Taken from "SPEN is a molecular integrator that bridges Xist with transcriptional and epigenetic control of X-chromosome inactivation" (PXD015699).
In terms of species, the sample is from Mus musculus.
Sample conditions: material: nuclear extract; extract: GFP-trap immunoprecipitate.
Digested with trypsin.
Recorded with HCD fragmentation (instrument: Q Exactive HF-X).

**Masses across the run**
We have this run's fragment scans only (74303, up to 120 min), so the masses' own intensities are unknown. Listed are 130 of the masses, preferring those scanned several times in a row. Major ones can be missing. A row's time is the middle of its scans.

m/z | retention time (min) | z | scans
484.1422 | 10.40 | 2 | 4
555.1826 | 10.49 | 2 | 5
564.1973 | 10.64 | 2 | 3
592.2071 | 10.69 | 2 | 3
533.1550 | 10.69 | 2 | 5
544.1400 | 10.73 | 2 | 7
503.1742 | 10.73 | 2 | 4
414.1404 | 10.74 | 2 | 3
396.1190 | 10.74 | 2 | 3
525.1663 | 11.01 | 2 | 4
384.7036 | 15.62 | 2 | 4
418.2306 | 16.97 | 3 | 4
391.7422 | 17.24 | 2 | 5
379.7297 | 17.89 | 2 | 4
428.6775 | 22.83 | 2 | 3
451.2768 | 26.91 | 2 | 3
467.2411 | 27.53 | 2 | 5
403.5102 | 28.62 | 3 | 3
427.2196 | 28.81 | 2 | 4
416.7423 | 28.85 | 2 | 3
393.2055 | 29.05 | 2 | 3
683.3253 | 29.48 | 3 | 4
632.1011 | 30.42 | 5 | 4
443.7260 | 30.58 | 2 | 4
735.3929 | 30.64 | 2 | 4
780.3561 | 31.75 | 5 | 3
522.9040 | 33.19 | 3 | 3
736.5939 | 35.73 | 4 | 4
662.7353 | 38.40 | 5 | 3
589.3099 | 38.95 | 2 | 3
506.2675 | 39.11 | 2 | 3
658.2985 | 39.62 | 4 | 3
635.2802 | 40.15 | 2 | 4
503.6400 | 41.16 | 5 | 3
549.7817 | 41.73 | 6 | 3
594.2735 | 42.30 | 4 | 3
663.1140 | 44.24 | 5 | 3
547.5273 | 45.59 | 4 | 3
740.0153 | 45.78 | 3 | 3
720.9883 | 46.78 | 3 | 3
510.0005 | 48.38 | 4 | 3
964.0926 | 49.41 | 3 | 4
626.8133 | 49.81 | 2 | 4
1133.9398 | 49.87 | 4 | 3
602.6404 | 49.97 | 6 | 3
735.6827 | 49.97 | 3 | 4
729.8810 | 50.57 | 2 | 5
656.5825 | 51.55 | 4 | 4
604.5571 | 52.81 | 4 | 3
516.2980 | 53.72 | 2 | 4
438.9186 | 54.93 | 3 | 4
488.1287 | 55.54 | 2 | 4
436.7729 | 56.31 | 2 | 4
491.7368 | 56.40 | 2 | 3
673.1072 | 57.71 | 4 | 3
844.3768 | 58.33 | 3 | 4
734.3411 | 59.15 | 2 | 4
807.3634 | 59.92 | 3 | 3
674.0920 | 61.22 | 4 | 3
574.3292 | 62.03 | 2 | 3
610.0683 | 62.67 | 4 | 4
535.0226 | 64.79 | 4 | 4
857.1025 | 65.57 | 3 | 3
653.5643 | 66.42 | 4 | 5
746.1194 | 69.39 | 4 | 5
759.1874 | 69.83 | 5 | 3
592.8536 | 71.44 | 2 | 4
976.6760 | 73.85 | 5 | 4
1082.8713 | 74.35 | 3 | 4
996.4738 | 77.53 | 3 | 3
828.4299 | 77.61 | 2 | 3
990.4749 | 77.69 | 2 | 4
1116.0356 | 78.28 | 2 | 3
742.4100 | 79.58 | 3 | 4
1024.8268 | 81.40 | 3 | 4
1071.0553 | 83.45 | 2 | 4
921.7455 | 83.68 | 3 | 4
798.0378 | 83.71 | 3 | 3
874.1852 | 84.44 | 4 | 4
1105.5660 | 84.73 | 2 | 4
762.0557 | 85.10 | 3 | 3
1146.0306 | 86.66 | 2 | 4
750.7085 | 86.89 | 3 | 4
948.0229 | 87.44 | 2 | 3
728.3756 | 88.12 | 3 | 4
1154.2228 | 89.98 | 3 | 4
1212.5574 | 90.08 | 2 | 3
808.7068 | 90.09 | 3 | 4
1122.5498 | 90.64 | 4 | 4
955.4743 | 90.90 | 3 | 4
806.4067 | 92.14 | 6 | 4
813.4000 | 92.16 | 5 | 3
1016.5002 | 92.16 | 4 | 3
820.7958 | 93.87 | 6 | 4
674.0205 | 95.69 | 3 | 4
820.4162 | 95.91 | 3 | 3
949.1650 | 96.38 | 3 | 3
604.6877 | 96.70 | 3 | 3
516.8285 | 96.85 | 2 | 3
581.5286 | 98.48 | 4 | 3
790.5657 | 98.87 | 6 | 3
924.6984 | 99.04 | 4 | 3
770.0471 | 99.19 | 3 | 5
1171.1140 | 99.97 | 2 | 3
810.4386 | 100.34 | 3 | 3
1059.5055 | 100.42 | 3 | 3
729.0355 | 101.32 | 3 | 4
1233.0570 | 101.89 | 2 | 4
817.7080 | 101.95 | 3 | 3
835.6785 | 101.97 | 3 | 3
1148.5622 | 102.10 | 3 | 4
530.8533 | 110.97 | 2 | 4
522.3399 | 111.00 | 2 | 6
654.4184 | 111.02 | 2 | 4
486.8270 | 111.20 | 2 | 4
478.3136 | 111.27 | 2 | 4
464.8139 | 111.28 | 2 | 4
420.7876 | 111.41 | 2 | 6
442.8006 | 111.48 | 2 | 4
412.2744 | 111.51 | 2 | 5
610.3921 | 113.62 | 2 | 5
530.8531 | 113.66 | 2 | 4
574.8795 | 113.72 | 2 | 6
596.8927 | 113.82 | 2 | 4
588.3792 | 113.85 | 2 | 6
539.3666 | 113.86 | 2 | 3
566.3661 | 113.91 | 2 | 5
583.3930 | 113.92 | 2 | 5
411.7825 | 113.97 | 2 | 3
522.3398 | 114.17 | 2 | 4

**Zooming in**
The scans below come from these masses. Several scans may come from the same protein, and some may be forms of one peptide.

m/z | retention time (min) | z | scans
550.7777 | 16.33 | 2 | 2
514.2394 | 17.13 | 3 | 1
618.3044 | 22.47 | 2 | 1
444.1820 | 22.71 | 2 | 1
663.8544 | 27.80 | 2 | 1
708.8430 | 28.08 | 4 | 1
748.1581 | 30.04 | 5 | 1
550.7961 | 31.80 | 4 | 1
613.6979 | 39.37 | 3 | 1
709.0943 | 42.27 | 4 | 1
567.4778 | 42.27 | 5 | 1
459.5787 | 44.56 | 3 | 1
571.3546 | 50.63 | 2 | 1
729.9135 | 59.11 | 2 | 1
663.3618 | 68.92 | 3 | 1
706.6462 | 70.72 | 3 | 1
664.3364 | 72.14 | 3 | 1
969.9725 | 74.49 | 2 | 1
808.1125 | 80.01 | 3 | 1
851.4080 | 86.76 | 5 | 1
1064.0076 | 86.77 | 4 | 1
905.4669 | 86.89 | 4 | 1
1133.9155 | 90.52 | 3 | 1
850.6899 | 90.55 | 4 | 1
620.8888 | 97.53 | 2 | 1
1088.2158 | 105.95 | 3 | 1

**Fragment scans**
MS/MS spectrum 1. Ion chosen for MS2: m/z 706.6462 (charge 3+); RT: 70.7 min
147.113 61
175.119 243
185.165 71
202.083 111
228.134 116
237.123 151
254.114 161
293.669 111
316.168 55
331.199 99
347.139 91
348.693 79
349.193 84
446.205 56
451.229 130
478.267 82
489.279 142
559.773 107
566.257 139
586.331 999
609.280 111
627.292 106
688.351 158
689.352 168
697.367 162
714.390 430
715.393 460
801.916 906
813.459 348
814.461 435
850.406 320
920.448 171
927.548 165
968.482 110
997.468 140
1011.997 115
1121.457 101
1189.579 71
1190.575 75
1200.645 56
First choice: HSMLGTYSDEFGNLDFER
Confidence: 0.90
Source protein: DNA helicase MCM8 (Mcm8, Q9CWV1)
Annotation:
y(1)	175.119
y(3)	451.229
y(4)	566.257
y(7)	850.406
y(8)	997.468
b(6)	627.292
b(10)	1121.457
b(6)-H2O	609.280

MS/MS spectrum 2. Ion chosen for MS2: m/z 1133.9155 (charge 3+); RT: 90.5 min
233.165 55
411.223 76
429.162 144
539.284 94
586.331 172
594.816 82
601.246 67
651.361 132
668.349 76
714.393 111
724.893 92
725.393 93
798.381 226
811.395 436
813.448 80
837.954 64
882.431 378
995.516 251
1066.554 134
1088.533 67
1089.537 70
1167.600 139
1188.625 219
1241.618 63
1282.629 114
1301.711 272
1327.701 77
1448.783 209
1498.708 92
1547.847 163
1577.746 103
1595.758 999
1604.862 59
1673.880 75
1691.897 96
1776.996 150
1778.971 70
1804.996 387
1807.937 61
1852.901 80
First choice: LFGTLLEREELFVGSLPSEDTALAGSQGATYK
Confidence: 0.99
Source protein: Nucleolar complex protein 4 homolog (Noc4l, Q8BHY2)
Annotation:
y(3)	411.223
y(5)	539.284
y(8)	811.395
y(9)	882.431
y(10)	995.516
y(11)	1066.554
y(12)	1167.600
y(13)	1282.629
y(15)	1498.708
y(16)	1595.758
y(16)++	798.381
y(19)	1852.901
b(10)	1188.625
b(10)++	594.816
b(11)	1301.711
b(11)++	651.361
b(12)	1448.783
b(12)++	724.893
b(13)	1547.847
b(14)	1604.862
b(15)	1691.897
b(16)	1804.996
y(16)-H2O	1577.746
b(15)-H2O	1673.880
a(2)	233.165
a(16)	1776.996
int PSED	429.162
int PSEDTA	601.246
b(12)++ iso1	725.393

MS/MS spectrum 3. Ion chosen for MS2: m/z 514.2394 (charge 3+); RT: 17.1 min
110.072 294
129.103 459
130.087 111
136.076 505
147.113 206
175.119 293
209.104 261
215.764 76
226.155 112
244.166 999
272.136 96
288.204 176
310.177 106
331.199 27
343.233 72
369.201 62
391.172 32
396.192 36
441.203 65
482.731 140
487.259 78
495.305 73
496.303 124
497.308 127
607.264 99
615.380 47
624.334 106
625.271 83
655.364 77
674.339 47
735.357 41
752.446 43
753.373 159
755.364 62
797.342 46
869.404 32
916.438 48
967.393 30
First choice: AHSGGNTYEGKEYK
Confidence: 0.90
Source protein: Paternally-expressed gene 3 protein (Peg3, Q3URU2)
Annotation:
y(1)	147.113
y(2)	310.177
y(5)	624.334
y(6)	753.373
y(7)	916.438
b(2)	209.104
b(7)	625.271
y(1)-H2O	129.103
y(1)-NH3	130.087
y(6)-H2O	735.357
b(7)-H2O	607.264
imm. H	110.072
imm. Y	136.076

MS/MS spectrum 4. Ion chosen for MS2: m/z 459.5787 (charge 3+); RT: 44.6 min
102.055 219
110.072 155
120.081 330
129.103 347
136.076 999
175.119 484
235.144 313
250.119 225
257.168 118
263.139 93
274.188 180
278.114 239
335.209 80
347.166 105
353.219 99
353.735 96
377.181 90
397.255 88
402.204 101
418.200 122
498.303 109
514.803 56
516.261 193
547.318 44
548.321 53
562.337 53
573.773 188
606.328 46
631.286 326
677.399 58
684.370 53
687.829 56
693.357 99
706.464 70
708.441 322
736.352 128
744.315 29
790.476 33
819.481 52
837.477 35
First choice: VYNYEPLTHLK
Confidence: 0.99
Source protein: DNA helicase MCM8 (Mcm8, Q9CWV1)
Annotation:
y(3)	397.255
y(4)	498.303
y(6)	708.441
y(7)	837.477
b(2)	263.139
b(3)	377.181
y(1)-H2O	129.103
y(7)-H2O	819.481
a(2)	235.144
int PLTHL	562.337
imm. E	102.055
imm. H	110.072
imm. Y	136.076

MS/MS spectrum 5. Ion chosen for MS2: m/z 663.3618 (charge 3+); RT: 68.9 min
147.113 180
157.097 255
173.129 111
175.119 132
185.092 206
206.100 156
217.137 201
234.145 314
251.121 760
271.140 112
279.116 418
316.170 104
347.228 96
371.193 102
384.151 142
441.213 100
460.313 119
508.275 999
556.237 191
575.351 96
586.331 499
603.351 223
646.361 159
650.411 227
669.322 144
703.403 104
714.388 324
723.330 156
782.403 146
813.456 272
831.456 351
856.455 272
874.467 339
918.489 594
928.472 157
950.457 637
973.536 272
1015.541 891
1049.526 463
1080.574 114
First choice: VDLKFPSSVPSGAQDLISK
Confidence: 0.99
Source protein: Aurora kinase B (Aurkb, O70126)
Annotation:
y(1)	147.113
y(2)	234.145
y(3)	347.228
y(4)	460.313
y(6)	703.403
y(8)	831.456
y(9)	918.489
y(10)	1015.541
y(10)++	508.275
b(5)	603.351
b(8)	874.467
b(9)	973.536
b(8)-H2O	856.455
a(5)	575.351
int PS-CO	157.097
int PS	185.092
int PSSV	371.193
int PSGAQ	441.213
int PSGAQD	556.237

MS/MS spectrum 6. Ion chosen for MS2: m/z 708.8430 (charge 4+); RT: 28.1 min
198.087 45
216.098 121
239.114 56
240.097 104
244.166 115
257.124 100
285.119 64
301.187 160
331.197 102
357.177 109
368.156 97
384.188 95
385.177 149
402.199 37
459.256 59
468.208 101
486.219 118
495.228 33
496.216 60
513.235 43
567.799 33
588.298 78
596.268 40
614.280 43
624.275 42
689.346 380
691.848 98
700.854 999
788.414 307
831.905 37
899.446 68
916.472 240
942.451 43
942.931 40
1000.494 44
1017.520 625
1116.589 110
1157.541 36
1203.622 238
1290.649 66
First choice: QQQQQQQQQQQQQQQHVTSWPGK
Confidence: 0.60
Source protein: Vascular endothelial zinc finger 1 (Vezf1, Q9Z162), if the peptide is right
Annotation:
y(3)	301.187
b(2)	257.124
b(3)	385.177
b(4)	513.235
y(14)-NH3++	831.905
b(2)-H2O	239.114
b(2)-NH3	240.097
b(3)-NH3	368.156
b(4)-H2O	495.228
b(4)-NH3	496.216
b(5)-NH3	624.275

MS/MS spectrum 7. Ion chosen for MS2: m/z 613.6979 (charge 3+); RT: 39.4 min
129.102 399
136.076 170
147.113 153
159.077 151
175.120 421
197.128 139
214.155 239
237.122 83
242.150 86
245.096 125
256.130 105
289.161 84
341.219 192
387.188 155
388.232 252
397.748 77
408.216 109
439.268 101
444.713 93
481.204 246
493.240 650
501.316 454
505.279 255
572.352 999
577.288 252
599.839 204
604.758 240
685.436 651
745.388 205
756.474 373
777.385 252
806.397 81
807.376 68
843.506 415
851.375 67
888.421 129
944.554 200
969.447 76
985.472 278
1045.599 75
First choice: VLRKEPATTSALALVNR
Confidence: 0.99
Source protein: Aurora kinase B (Aurkb, O70126)
Annotation:
y(1)	175.120
y(2)	289.161
y(3)	388.232
y(4)	501.316
y(5)	572.352
y(6)	685.436
y(7)	756.474
y(8)	843.506
y(9)	944.554
y(10)	1045.599
b(7)++	397.748
b(8)-H2O++	439.268
int SA	159.077

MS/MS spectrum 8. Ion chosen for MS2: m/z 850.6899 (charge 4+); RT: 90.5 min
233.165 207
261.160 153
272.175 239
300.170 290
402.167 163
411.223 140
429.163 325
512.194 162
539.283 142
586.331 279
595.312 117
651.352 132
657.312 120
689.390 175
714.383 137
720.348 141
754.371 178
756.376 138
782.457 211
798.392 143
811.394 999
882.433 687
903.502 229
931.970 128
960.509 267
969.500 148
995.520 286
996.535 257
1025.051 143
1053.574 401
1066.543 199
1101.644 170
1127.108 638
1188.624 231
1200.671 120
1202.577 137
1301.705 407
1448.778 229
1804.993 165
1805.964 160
Same neutral mass as scan 2, at another charge and at about the same time. Shared peaks include that scan's b(16), y(3), y(5), y(8), y(9), y(10), y(11) and y(16)++.
First choice: LFGTLLEREELFVGSLPSEDTALAGSQGATYK
Confidence: 0.90
Source protein: Nucleolar complex protein 4 homolog (Noc4l, Q8BHY2)
Annotation:
y(3)	411.223
y(5)	539.283
y(7)	754.371
y(8)	811.394
y(9)	882.433
y(10)	995.520
y(11)	1066.543
y(16)++	798.392
b(2)	261.160
b(10)	1188.624
b(11)	1301.705
b(11)++	651.352
b(12)	1448.778
b(16)	1804.993
b(3)-H2O	300.170
a(2)	233.165
int PSED	429.163

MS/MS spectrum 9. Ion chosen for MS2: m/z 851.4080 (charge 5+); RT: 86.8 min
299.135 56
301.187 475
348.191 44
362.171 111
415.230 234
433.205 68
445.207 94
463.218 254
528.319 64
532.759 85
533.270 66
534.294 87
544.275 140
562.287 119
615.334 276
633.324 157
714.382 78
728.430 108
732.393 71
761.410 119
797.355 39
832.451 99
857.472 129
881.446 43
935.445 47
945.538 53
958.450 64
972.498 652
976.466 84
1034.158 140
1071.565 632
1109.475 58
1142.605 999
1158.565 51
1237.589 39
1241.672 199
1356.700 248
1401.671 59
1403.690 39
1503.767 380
First choice: AGHVLSTSAGNSAPNSPMAMLHISSNPEKEFDDVIDNIMR
Confidence: 0.60
Source protein: Transcription factor EB (Tfeb, Q9R210), if the peptide is right
Annotation:
y(10)	1237.589
y(24)++	1401.671
y(27)+++	1034.158
b(10)	881.446
b(12)-H2O++	532.759

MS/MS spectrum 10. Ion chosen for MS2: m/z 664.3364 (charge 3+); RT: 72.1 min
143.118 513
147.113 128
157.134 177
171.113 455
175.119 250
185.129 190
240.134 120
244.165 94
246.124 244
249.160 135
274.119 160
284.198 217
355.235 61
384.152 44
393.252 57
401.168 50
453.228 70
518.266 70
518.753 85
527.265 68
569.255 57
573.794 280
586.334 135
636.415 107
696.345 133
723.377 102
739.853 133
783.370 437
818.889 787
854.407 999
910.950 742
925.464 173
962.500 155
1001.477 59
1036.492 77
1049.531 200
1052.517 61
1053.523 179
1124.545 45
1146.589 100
First choice: AVLAASSSYFRDLFNSSR
Confidence: 0.90
Source protein: Nucleus accumbens-associated protein 1 (Nacc1, Q7TSZ8)
Annotation:
y(1)	175.119
y(6)	723.377
y(11)++	696.345
y(12)++	739.853
y(13)++	783.370
y(14)++	818.889
y(15)++	854.407
y(16)++	910.950
b(2)	171.113
b(3)	284.198
b(4)	355.235
y(9)-NH3	1124.545
a(2)	143.118
int LA-CO	157.134
int LA	185.129

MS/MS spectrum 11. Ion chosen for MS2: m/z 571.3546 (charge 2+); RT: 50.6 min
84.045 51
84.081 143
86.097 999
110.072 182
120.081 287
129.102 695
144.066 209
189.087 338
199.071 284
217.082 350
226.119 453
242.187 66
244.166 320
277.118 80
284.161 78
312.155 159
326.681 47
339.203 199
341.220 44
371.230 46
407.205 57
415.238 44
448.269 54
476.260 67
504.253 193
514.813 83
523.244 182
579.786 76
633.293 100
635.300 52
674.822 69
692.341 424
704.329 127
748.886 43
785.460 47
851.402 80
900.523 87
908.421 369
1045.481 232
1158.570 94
First choice: IKELGMLIPK
Confidence: 0.99
Source protein: Transcription factor EB (Tfeb, Q9R210)
Annotation:
y(2)	244.166
y(8)	900.523
y(9)++	514.813
b(2)	242.187
b(3)	371.230
b(7)	785.460
y(1)-H2O	129.102
int LGML	415.238
imm. E-H2O	84.045
imm. K-NH3	84.081
imm. L/I	86.097
Further peaks fit a co-eluting peptide: DTLPQLHGFAEGSGQR (3+), giving b(2) 217.082, y(5) 504.253, y(6) 633.293, y(7) 704.329, y(8) 851.402, y(9) 908.421, y(10) 1045.481, y(11) 1158.570

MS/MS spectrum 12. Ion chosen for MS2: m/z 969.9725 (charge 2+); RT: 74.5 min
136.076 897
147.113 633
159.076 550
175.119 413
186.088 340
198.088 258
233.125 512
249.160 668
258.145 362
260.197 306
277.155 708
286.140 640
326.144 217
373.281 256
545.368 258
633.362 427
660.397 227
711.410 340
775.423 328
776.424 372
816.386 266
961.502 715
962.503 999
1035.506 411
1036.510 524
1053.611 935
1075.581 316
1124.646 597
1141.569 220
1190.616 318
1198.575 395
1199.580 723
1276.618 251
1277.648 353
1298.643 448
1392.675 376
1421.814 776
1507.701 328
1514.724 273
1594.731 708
First choice: LYFSEVYSNNSPFIEK at M+2
Confidence: 0.90
Source protein: DNA helicase MCM8 (Mcm8, Q9CWV1)
Annotation:
y(1)	147.113
y(5)	633.362
y(9)	1035.506
y(10)	1198.575
b(2)	277.155
y(2)-H2O	258.145
a(2)	249.160
imm. Y	136.076
y(9) iso1	1036.510
y(10) iso1	1199.580

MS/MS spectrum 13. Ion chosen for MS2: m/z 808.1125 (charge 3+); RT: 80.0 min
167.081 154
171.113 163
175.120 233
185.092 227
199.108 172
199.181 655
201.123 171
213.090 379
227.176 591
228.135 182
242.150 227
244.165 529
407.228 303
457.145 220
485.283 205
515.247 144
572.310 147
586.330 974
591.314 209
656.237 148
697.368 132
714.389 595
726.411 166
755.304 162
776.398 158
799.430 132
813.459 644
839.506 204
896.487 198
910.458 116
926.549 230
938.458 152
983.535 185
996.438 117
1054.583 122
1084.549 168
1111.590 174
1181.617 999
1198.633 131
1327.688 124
First choice: LIIQSNGLVTTTPTSTQFLYPK
Confidence: 0.90
Source protein: Transcription factor JunD (Jund, P15066)
Annotation:
y(2)	244.165
y(3)	407.228
y(7)	896.487
y(8)	983.535
y(9)	1084.549
y(10)	1181.617
y(10)++	591.314
b(2)	227.176
b(7)	726.411
b(8)	839.506
a(2)	199.181
int PTSTQ	515.247

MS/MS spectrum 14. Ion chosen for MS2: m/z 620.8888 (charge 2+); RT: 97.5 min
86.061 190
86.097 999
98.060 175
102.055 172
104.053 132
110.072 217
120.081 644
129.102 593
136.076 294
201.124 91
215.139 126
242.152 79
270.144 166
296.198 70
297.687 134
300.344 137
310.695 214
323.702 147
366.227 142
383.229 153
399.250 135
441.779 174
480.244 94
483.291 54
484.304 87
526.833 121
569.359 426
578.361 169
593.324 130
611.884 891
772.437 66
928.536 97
First choice: no confident match

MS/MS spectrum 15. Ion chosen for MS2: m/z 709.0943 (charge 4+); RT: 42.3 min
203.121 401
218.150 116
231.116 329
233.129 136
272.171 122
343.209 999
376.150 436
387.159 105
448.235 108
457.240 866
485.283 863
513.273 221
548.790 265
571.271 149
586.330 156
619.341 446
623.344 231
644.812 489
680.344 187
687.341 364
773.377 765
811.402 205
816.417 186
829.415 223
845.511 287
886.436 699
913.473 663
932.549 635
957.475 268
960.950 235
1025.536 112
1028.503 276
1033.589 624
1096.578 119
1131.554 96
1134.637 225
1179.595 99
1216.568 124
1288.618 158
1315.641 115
First choice: VMVHRPQGPELDADPYDPTEKDPAR
Confidence: 0.90
Source protein: Nucleolar complex protein 4 homolog (Noc4l, Q8BHY2)
Annotation:
y(3)	343.209
y(5)	586.330
y(7)	816.417
y(8)	913.473
y(8)++	457.240
y(9)	1028.503
y(11)	1288.618
y(11)++	644.812
b(2)	231.116
b(5)	623.344
b(12)++	680.344
b(14)++	773.377
b(17)++	960.950
y(8)-H2O++	448.235
a(2)	203.121
int DPY	376.150
int PTEKD	571.271
Further peaks fit a co-eluting peptide: TALPGRSEAAAAAAGAASDPAAAR (3+), giving y(5) 485.283, y(7) 687.341, y(9) 829.415, y(10) 886.436, y(11) 957.475, b(11) 1025.536, b(12) 1096.578

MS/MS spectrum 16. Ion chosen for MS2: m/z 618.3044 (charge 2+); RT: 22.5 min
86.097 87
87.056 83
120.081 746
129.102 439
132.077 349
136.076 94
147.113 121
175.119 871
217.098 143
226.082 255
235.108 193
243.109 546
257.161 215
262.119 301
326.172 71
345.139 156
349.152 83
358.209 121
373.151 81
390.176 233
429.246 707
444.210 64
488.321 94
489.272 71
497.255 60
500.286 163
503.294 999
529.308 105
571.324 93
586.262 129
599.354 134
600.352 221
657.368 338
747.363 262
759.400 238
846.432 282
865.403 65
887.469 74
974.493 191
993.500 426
First choice: FNSQSTAAPGQK
Confidence: 0.99
Source protein: Aurora kinase B (Aurkb, O70126)
Annotation:
y(1)	147.113
y(4)	429.246
y(5)	500.286
y(6)	571.324
y(8)	759.400
y(9)	887.469
y(10)	974.493
b(2)	262.119
b(3)	349.152
y(1)-H2O	129.102
y(2)-H2O	257.161
imm. N	87.056
imm. F	120.081

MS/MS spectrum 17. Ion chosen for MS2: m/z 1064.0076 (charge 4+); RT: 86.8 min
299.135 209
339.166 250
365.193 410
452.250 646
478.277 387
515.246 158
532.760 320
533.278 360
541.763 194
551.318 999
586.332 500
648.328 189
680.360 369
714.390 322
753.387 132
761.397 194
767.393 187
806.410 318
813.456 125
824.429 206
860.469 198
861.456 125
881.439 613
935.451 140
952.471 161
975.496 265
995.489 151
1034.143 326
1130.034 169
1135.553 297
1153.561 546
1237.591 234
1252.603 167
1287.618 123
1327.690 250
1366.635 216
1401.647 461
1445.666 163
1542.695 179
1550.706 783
First choice: AGHVLSTSAGNSAPNSPMAMLHISSNPEKEFDDVIDNIMR
Confidence: 0.90
Source protein: Transcription factor EB (Tfeb, Q9R210)
Annotation:
y(4)	533.278
y(6)	761.397
y(7)	860.469
y(8)	975.496
y(10)	1237.591
y(11)	1366.635
y(19)++	1130.034
y(22)++	1287.618
y(24)++	1401.647
y(27)++	1550.706
y(27)+++	1034.143
b(4)	365.193
b(5)	478.277
b(8)	753.387
b(9)	824.429
b(10)	881.439
b(11)	995.489
b(12)++	541.763
b(13)	1153.561
b(9)-H2O	806.410
b(12)-H2O++	532.760
b(13)-H2O	1135.553
int PNS	299.135

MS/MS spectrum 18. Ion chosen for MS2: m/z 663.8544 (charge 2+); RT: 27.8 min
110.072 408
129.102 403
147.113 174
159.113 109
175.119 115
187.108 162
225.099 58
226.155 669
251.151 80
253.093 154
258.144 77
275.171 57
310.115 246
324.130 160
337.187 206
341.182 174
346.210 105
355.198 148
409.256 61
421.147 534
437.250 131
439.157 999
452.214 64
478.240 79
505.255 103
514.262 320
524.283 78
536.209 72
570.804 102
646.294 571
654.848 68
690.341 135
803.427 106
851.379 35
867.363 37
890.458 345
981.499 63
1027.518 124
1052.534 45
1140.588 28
First choice: SVIHSLGSAEAQK
Confidence: 0.99
Source protein: Paternally-expressed gene 3 protein (Peg3, Q3URU2)
Annotation:
y(1)	147.113
y(2)	275.171
y(3)	346.210
y(7)	690.341
y(8)	803.427
y(9)	890.458
y(10)	1027.518
y(10)++	514.262
y(11)++	570.804
b(2)	187.108
b(4)	437.250
b(5)	524.283
b(10)	981.499
b(11)	1052.534
y(1)-H2O	129.102
y(2)-NH3	258.144
y(10)-H2O++	505.255
a(2)	159.113
a(4)	409.256
precursor-H2O++	654.848
imm. H	110.072

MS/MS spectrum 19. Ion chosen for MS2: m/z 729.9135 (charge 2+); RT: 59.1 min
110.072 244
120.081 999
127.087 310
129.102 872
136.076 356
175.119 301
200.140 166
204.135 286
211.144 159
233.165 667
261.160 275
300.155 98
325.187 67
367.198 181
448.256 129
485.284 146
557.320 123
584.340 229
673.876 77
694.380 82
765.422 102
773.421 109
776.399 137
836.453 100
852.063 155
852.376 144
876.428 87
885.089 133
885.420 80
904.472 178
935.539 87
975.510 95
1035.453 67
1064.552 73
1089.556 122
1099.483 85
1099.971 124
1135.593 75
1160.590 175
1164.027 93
First choice: LPLAEVAAHPWVR
Confidence: 0.99
Source protein: Aurora kinase B (Aurkb, O70126)
Annotation:
y(1)	175.119
y(4)	557.320
y(5)	694.380
y(6)	765.422
y(7)	836.453
y(9)	1064.552
y(10)	1135.593
b(2)	211.144
imm. H	110.072

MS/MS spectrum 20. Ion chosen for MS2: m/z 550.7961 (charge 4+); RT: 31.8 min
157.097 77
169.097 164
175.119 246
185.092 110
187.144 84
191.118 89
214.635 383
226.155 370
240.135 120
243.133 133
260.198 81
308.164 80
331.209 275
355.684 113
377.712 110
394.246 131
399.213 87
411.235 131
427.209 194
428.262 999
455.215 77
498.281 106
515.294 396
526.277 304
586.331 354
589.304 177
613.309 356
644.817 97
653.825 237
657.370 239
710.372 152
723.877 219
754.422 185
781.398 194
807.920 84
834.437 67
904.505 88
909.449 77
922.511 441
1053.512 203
First choice: FAAHVSPAQGSPKPAPAASPGVR
Confidence: 0.99
Source protein: Transcription factor EB (Tfeb, Q9R210)
Annotation:
y(1)	175.119
y(3)	331.209
y(4)	428.262
y(4)++	214.635
y(5)	515.294
y(6)	586.331
y(7)	657.370
y(8)	754.422
y(8)++	377.712
y(10)	922.511
b(4)	427.209
b(5)	526.277
b(6)	613.309
b(7)++	355.684
b(8)	781.398
b(11)	1053.512
b(15)++	723.877
b(17)++	807.920
y(4)-NH3	411.235
y(10)-H2O	904.505
b(18)-H2O++	834.437
a(2)	191.118
a(4)	399.213
a(5)	498.281
int GV	157.097
int PA	169.097
int SP	185.092
int PK	226.155
int APA	240.135
int PKPA	394.246

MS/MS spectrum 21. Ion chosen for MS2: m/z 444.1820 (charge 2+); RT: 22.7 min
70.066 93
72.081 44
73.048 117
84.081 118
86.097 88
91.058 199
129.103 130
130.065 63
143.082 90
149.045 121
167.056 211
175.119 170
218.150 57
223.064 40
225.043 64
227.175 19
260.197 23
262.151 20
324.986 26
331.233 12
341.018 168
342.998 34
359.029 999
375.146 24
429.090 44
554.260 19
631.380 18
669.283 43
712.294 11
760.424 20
First choice: SMDYESR
Confidence: 0.90
Source protein: Paternally-expressed gene 3 protein (Peg3, Q3URU2)
Annotation:
y(1)	175.119
y(2)	262.151
y(4)	554.260
y(5)	669.283

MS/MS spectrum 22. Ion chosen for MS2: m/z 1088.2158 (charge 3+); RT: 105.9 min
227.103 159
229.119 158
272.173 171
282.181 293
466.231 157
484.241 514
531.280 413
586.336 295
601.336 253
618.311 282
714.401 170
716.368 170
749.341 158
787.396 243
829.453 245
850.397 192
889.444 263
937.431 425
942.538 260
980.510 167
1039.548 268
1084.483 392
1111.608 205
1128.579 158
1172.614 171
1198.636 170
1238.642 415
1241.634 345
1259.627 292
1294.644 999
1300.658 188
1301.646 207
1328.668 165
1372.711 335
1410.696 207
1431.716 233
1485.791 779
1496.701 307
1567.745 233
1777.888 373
First choice: KDLDLMLLDDSLLPLASDPLFSTMSPEASK
Confidence: 0.99
Source protein: Transcription factor EB (Tfeb, Q9R210)
Annotation:
y(5)	531.280
y(6)	618.311
y(8)	850.397
y(9)	937.431
y(12)	1294.644
y(14)	1496.701
y(15)	1567.745
y(17)	1777.888
y(17)++	889.444
b(6)	716.368
b(7)	829.453
b(8)	942.538
b(11)	1259.627
b(12)	1372.711
b(13)	1485.791
b(2)-NH3	227.103
b(9)-H2O	1039.548
b(22)-NH3++	1198.636
int DL	229.119
int PLA	282.181
int PLASD	484.241

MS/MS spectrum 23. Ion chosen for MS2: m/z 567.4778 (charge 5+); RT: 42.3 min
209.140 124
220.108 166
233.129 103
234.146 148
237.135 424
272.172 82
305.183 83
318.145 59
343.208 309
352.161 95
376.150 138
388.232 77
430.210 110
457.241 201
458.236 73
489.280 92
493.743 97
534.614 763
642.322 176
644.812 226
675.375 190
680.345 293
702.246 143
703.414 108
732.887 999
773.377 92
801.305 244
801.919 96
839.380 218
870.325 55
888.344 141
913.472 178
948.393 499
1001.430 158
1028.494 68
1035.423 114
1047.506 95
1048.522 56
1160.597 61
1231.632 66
The same neutral mass as scan 15, at another charge and at about the same time. Shared peaks include scan 15's b(12)++, b(14)++, y(3), y(8), y(8)++, y(9) and y(11)++.
First choice: VMVHRPQGPELDADPYDPTEKDPAR
Confidence: 0.90
Source protein: Nucleolar complex protein 4 homolog (Noc4l, Q8BHY2)
Annotation:
y(3)	343.208
y(4)	458.236
y(8)	913.472
y(8)++	457.241
y(9)	1028.494
y(11)++	644.812
y(11)+++	430.210
b(12)++	680.345
b(14)++	773.377
int DPY	376.150

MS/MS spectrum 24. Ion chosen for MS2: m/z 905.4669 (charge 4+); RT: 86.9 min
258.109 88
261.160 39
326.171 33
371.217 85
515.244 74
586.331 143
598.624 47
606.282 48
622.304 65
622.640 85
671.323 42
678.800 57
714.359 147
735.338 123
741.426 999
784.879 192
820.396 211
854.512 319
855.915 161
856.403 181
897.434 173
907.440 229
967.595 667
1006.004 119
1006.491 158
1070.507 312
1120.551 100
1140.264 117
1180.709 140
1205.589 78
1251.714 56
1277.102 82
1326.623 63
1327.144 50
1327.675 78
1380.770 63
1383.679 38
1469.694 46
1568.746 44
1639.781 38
First choice: MVFHPEREGGSEIVAATAQEVEANVLIPQEVLR
Confidence: 0.90
Source protein: Paternally-expressed gene 3 protein (Peg3, Q3URU2)
Annotation:
y(6)	741.426
y(6)++	371.217
y(7)	854.512
y(8)	967.595
y(10)	1180.709
y(12)	1380.770
b(4)	515.244
b(7)	897.434
b(12)++	678.800
b(13)	1469.694
b(13)++	735.338
b(14)	1568.746
b(14)++	784.879
b(15)	1639.781
b(15)++	820.396
b(16)++	855.915
b(19)++	1006.004
b(20)++	1070.507
b(24)++	1277.102
b(25)++	1326.623
int QE	258.109

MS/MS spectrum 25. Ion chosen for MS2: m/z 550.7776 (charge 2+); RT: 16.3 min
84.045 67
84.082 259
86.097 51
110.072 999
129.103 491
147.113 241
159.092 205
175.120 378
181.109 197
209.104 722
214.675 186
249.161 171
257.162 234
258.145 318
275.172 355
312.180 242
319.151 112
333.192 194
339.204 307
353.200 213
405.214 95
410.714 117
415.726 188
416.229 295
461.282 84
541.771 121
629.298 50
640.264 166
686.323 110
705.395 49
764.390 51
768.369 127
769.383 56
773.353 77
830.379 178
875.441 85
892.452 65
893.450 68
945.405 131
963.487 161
First choice: HAQTSDKWK
Confidence: 0.99
Source protein: Nucleolar complex protein 4 homolog (Noc4l, Q8BHY2)
Annotation:
y(1)	147.113
y(2)	333.192
y(3)	461.282
y(6)	764.390
y(7)	892.452
y(8)	963.487
b(2)	209.104
b(6)	640.264
b(7)	768.369
y(1)-H2O	129.103
y(7)-NH3	875.441
b(3)-H2O	319.151
a(2)	181.109
precursor-H2O++	541.771
imm. Q-NH3	84.045
imm. K-NH3	84.082
imm. H	110.072
imm. W	159.092
y(7) iso1	893.450

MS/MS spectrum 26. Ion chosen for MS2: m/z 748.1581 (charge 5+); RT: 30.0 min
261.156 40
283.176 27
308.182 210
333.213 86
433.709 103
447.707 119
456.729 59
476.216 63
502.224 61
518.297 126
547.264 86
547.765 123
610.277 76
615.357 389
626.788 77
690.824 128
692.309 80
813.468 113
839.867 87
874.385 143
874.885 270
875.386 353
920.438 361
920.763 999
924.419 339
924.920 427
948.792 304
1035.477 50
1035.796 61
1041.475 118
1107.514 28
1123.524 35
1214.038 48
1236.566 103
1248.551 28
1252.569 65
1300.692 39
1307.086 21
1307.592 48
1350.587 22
First choice: unassigned

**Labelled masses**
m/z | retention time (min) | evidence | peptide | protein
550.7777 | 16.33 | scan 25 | HAQTSDKWK | Noc4l
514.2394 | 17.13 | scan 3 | AHSGGNTYEGKEYK | Peg3
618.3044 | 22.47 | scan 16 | FNSQSTAAPGQK | Aurkb
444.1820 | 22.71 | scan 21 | SMDYESR | Peg3
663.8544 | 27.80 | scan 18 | SVIHSLGSAEAQK | Peg3
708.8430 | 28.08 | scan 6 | QQQQQQQQQQQQQQQHVTSWPGK (uncertain) | Vezf1, if the peptide is right
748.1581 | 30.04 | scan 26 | unlabelled | -
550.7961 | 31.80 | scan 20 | FAAHVSPAQGSPKPAPAASPGVR | Tfeb
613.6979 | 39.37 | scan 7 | VLRKEPATTSALALVNR | Aurkb
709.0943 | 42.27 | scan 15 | VMVHRPQGPELDADPYDPTEKDPAR | Noc4l
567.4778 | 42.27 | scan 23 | VMVHRPQGPELDADPYDPTEKDPAR | Noc4l
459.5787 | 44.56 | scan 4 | VYNYEPLTHLK | Mcm8
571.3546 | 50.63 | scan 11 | IKELGMLIPK | Tfeb
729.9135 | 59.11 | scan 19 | LPLAEVAAHPWVR | Aurkb
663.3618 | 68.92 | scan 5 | VDLKFPSSVPSGAQDLISK | Aurkb
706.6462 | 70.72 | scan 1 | HSMLGTYSDEFGNLDFER | Mcm8
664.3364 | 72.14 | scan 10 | AVLAASSSYFRDLFNSSR | Nacc1
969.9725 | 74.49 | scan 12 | LYFSEVYSNNSPFIEK at M+2 | Mcm8
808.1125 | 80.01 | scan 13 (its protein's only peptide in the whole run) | LIIQSNGLVTTTPTSTQFLYPK | Jund (rests on one peptide)
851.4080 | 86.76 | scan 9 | AGHVLSTSAGNSAPNSPMAMLHISSNPEKEFDDVIDNIMR (uncertain) | Tfeb, if the peptide is right
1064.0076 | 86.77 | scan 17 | AGHVLSTSAGNSAPNSPMAMLHISSNPEKEFDDVIDNIMR | Tfeb
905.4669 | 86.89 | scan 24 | MVFHPEREGGSEIVAATAQEVEANVLIPQEVLR | Peg3
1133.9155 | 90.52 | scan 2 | LFGTLLEREELFVGSLPSEDTALAGSQGATYK | Noc4l
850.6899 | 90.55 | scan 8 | LFGTLLEREELFVGSLPSEDTALAGSQGATYK | Noc4l
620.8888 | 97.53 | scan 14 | unlabelled | -
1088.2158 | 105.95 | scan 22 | KDLDLMLLDDSLLPLASDPLFSTMSPEASK | Tfeb

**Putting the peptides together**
- Scans 1, 4 and 12: 3 peptides of DNA helicase MCM8 (Mcm8, Q9CWV1). These scans cover residues 73-88, 191-201 and 739-756 of its 833 residues.
- Scans 2, 8, 15, 23 and 25: 3 peptides of Nucleolar complex protein 4 homolog (Noc4l, Q8BHY2). These scans cover residues 56-87, 233-241 and 403-427 of its 516 residues.
- Scans 3, 18, 21 and 24: 4 peptides of Paternally-expressed gene 3 protein (Peg3, Q3URU2). These scans cover residues 90-96, 663-675, 704-717 and 1336-1368 of its 1571 residues.
- Scans 5, 7, 16 and 19: 4 peptides of Aurora kinase B (Aurkb, O70126). These scans cover residues 28-56, 293-311 and 321-333 of its 345 residues.
- Scans 11, 17, 20 and 22: 4 peptides of Transcription factor EB (Tfeb, Q9R210). These scans cover residues 103-165, 254-263 and 430-459 of its 475 residues. Scan 9 may belong here too.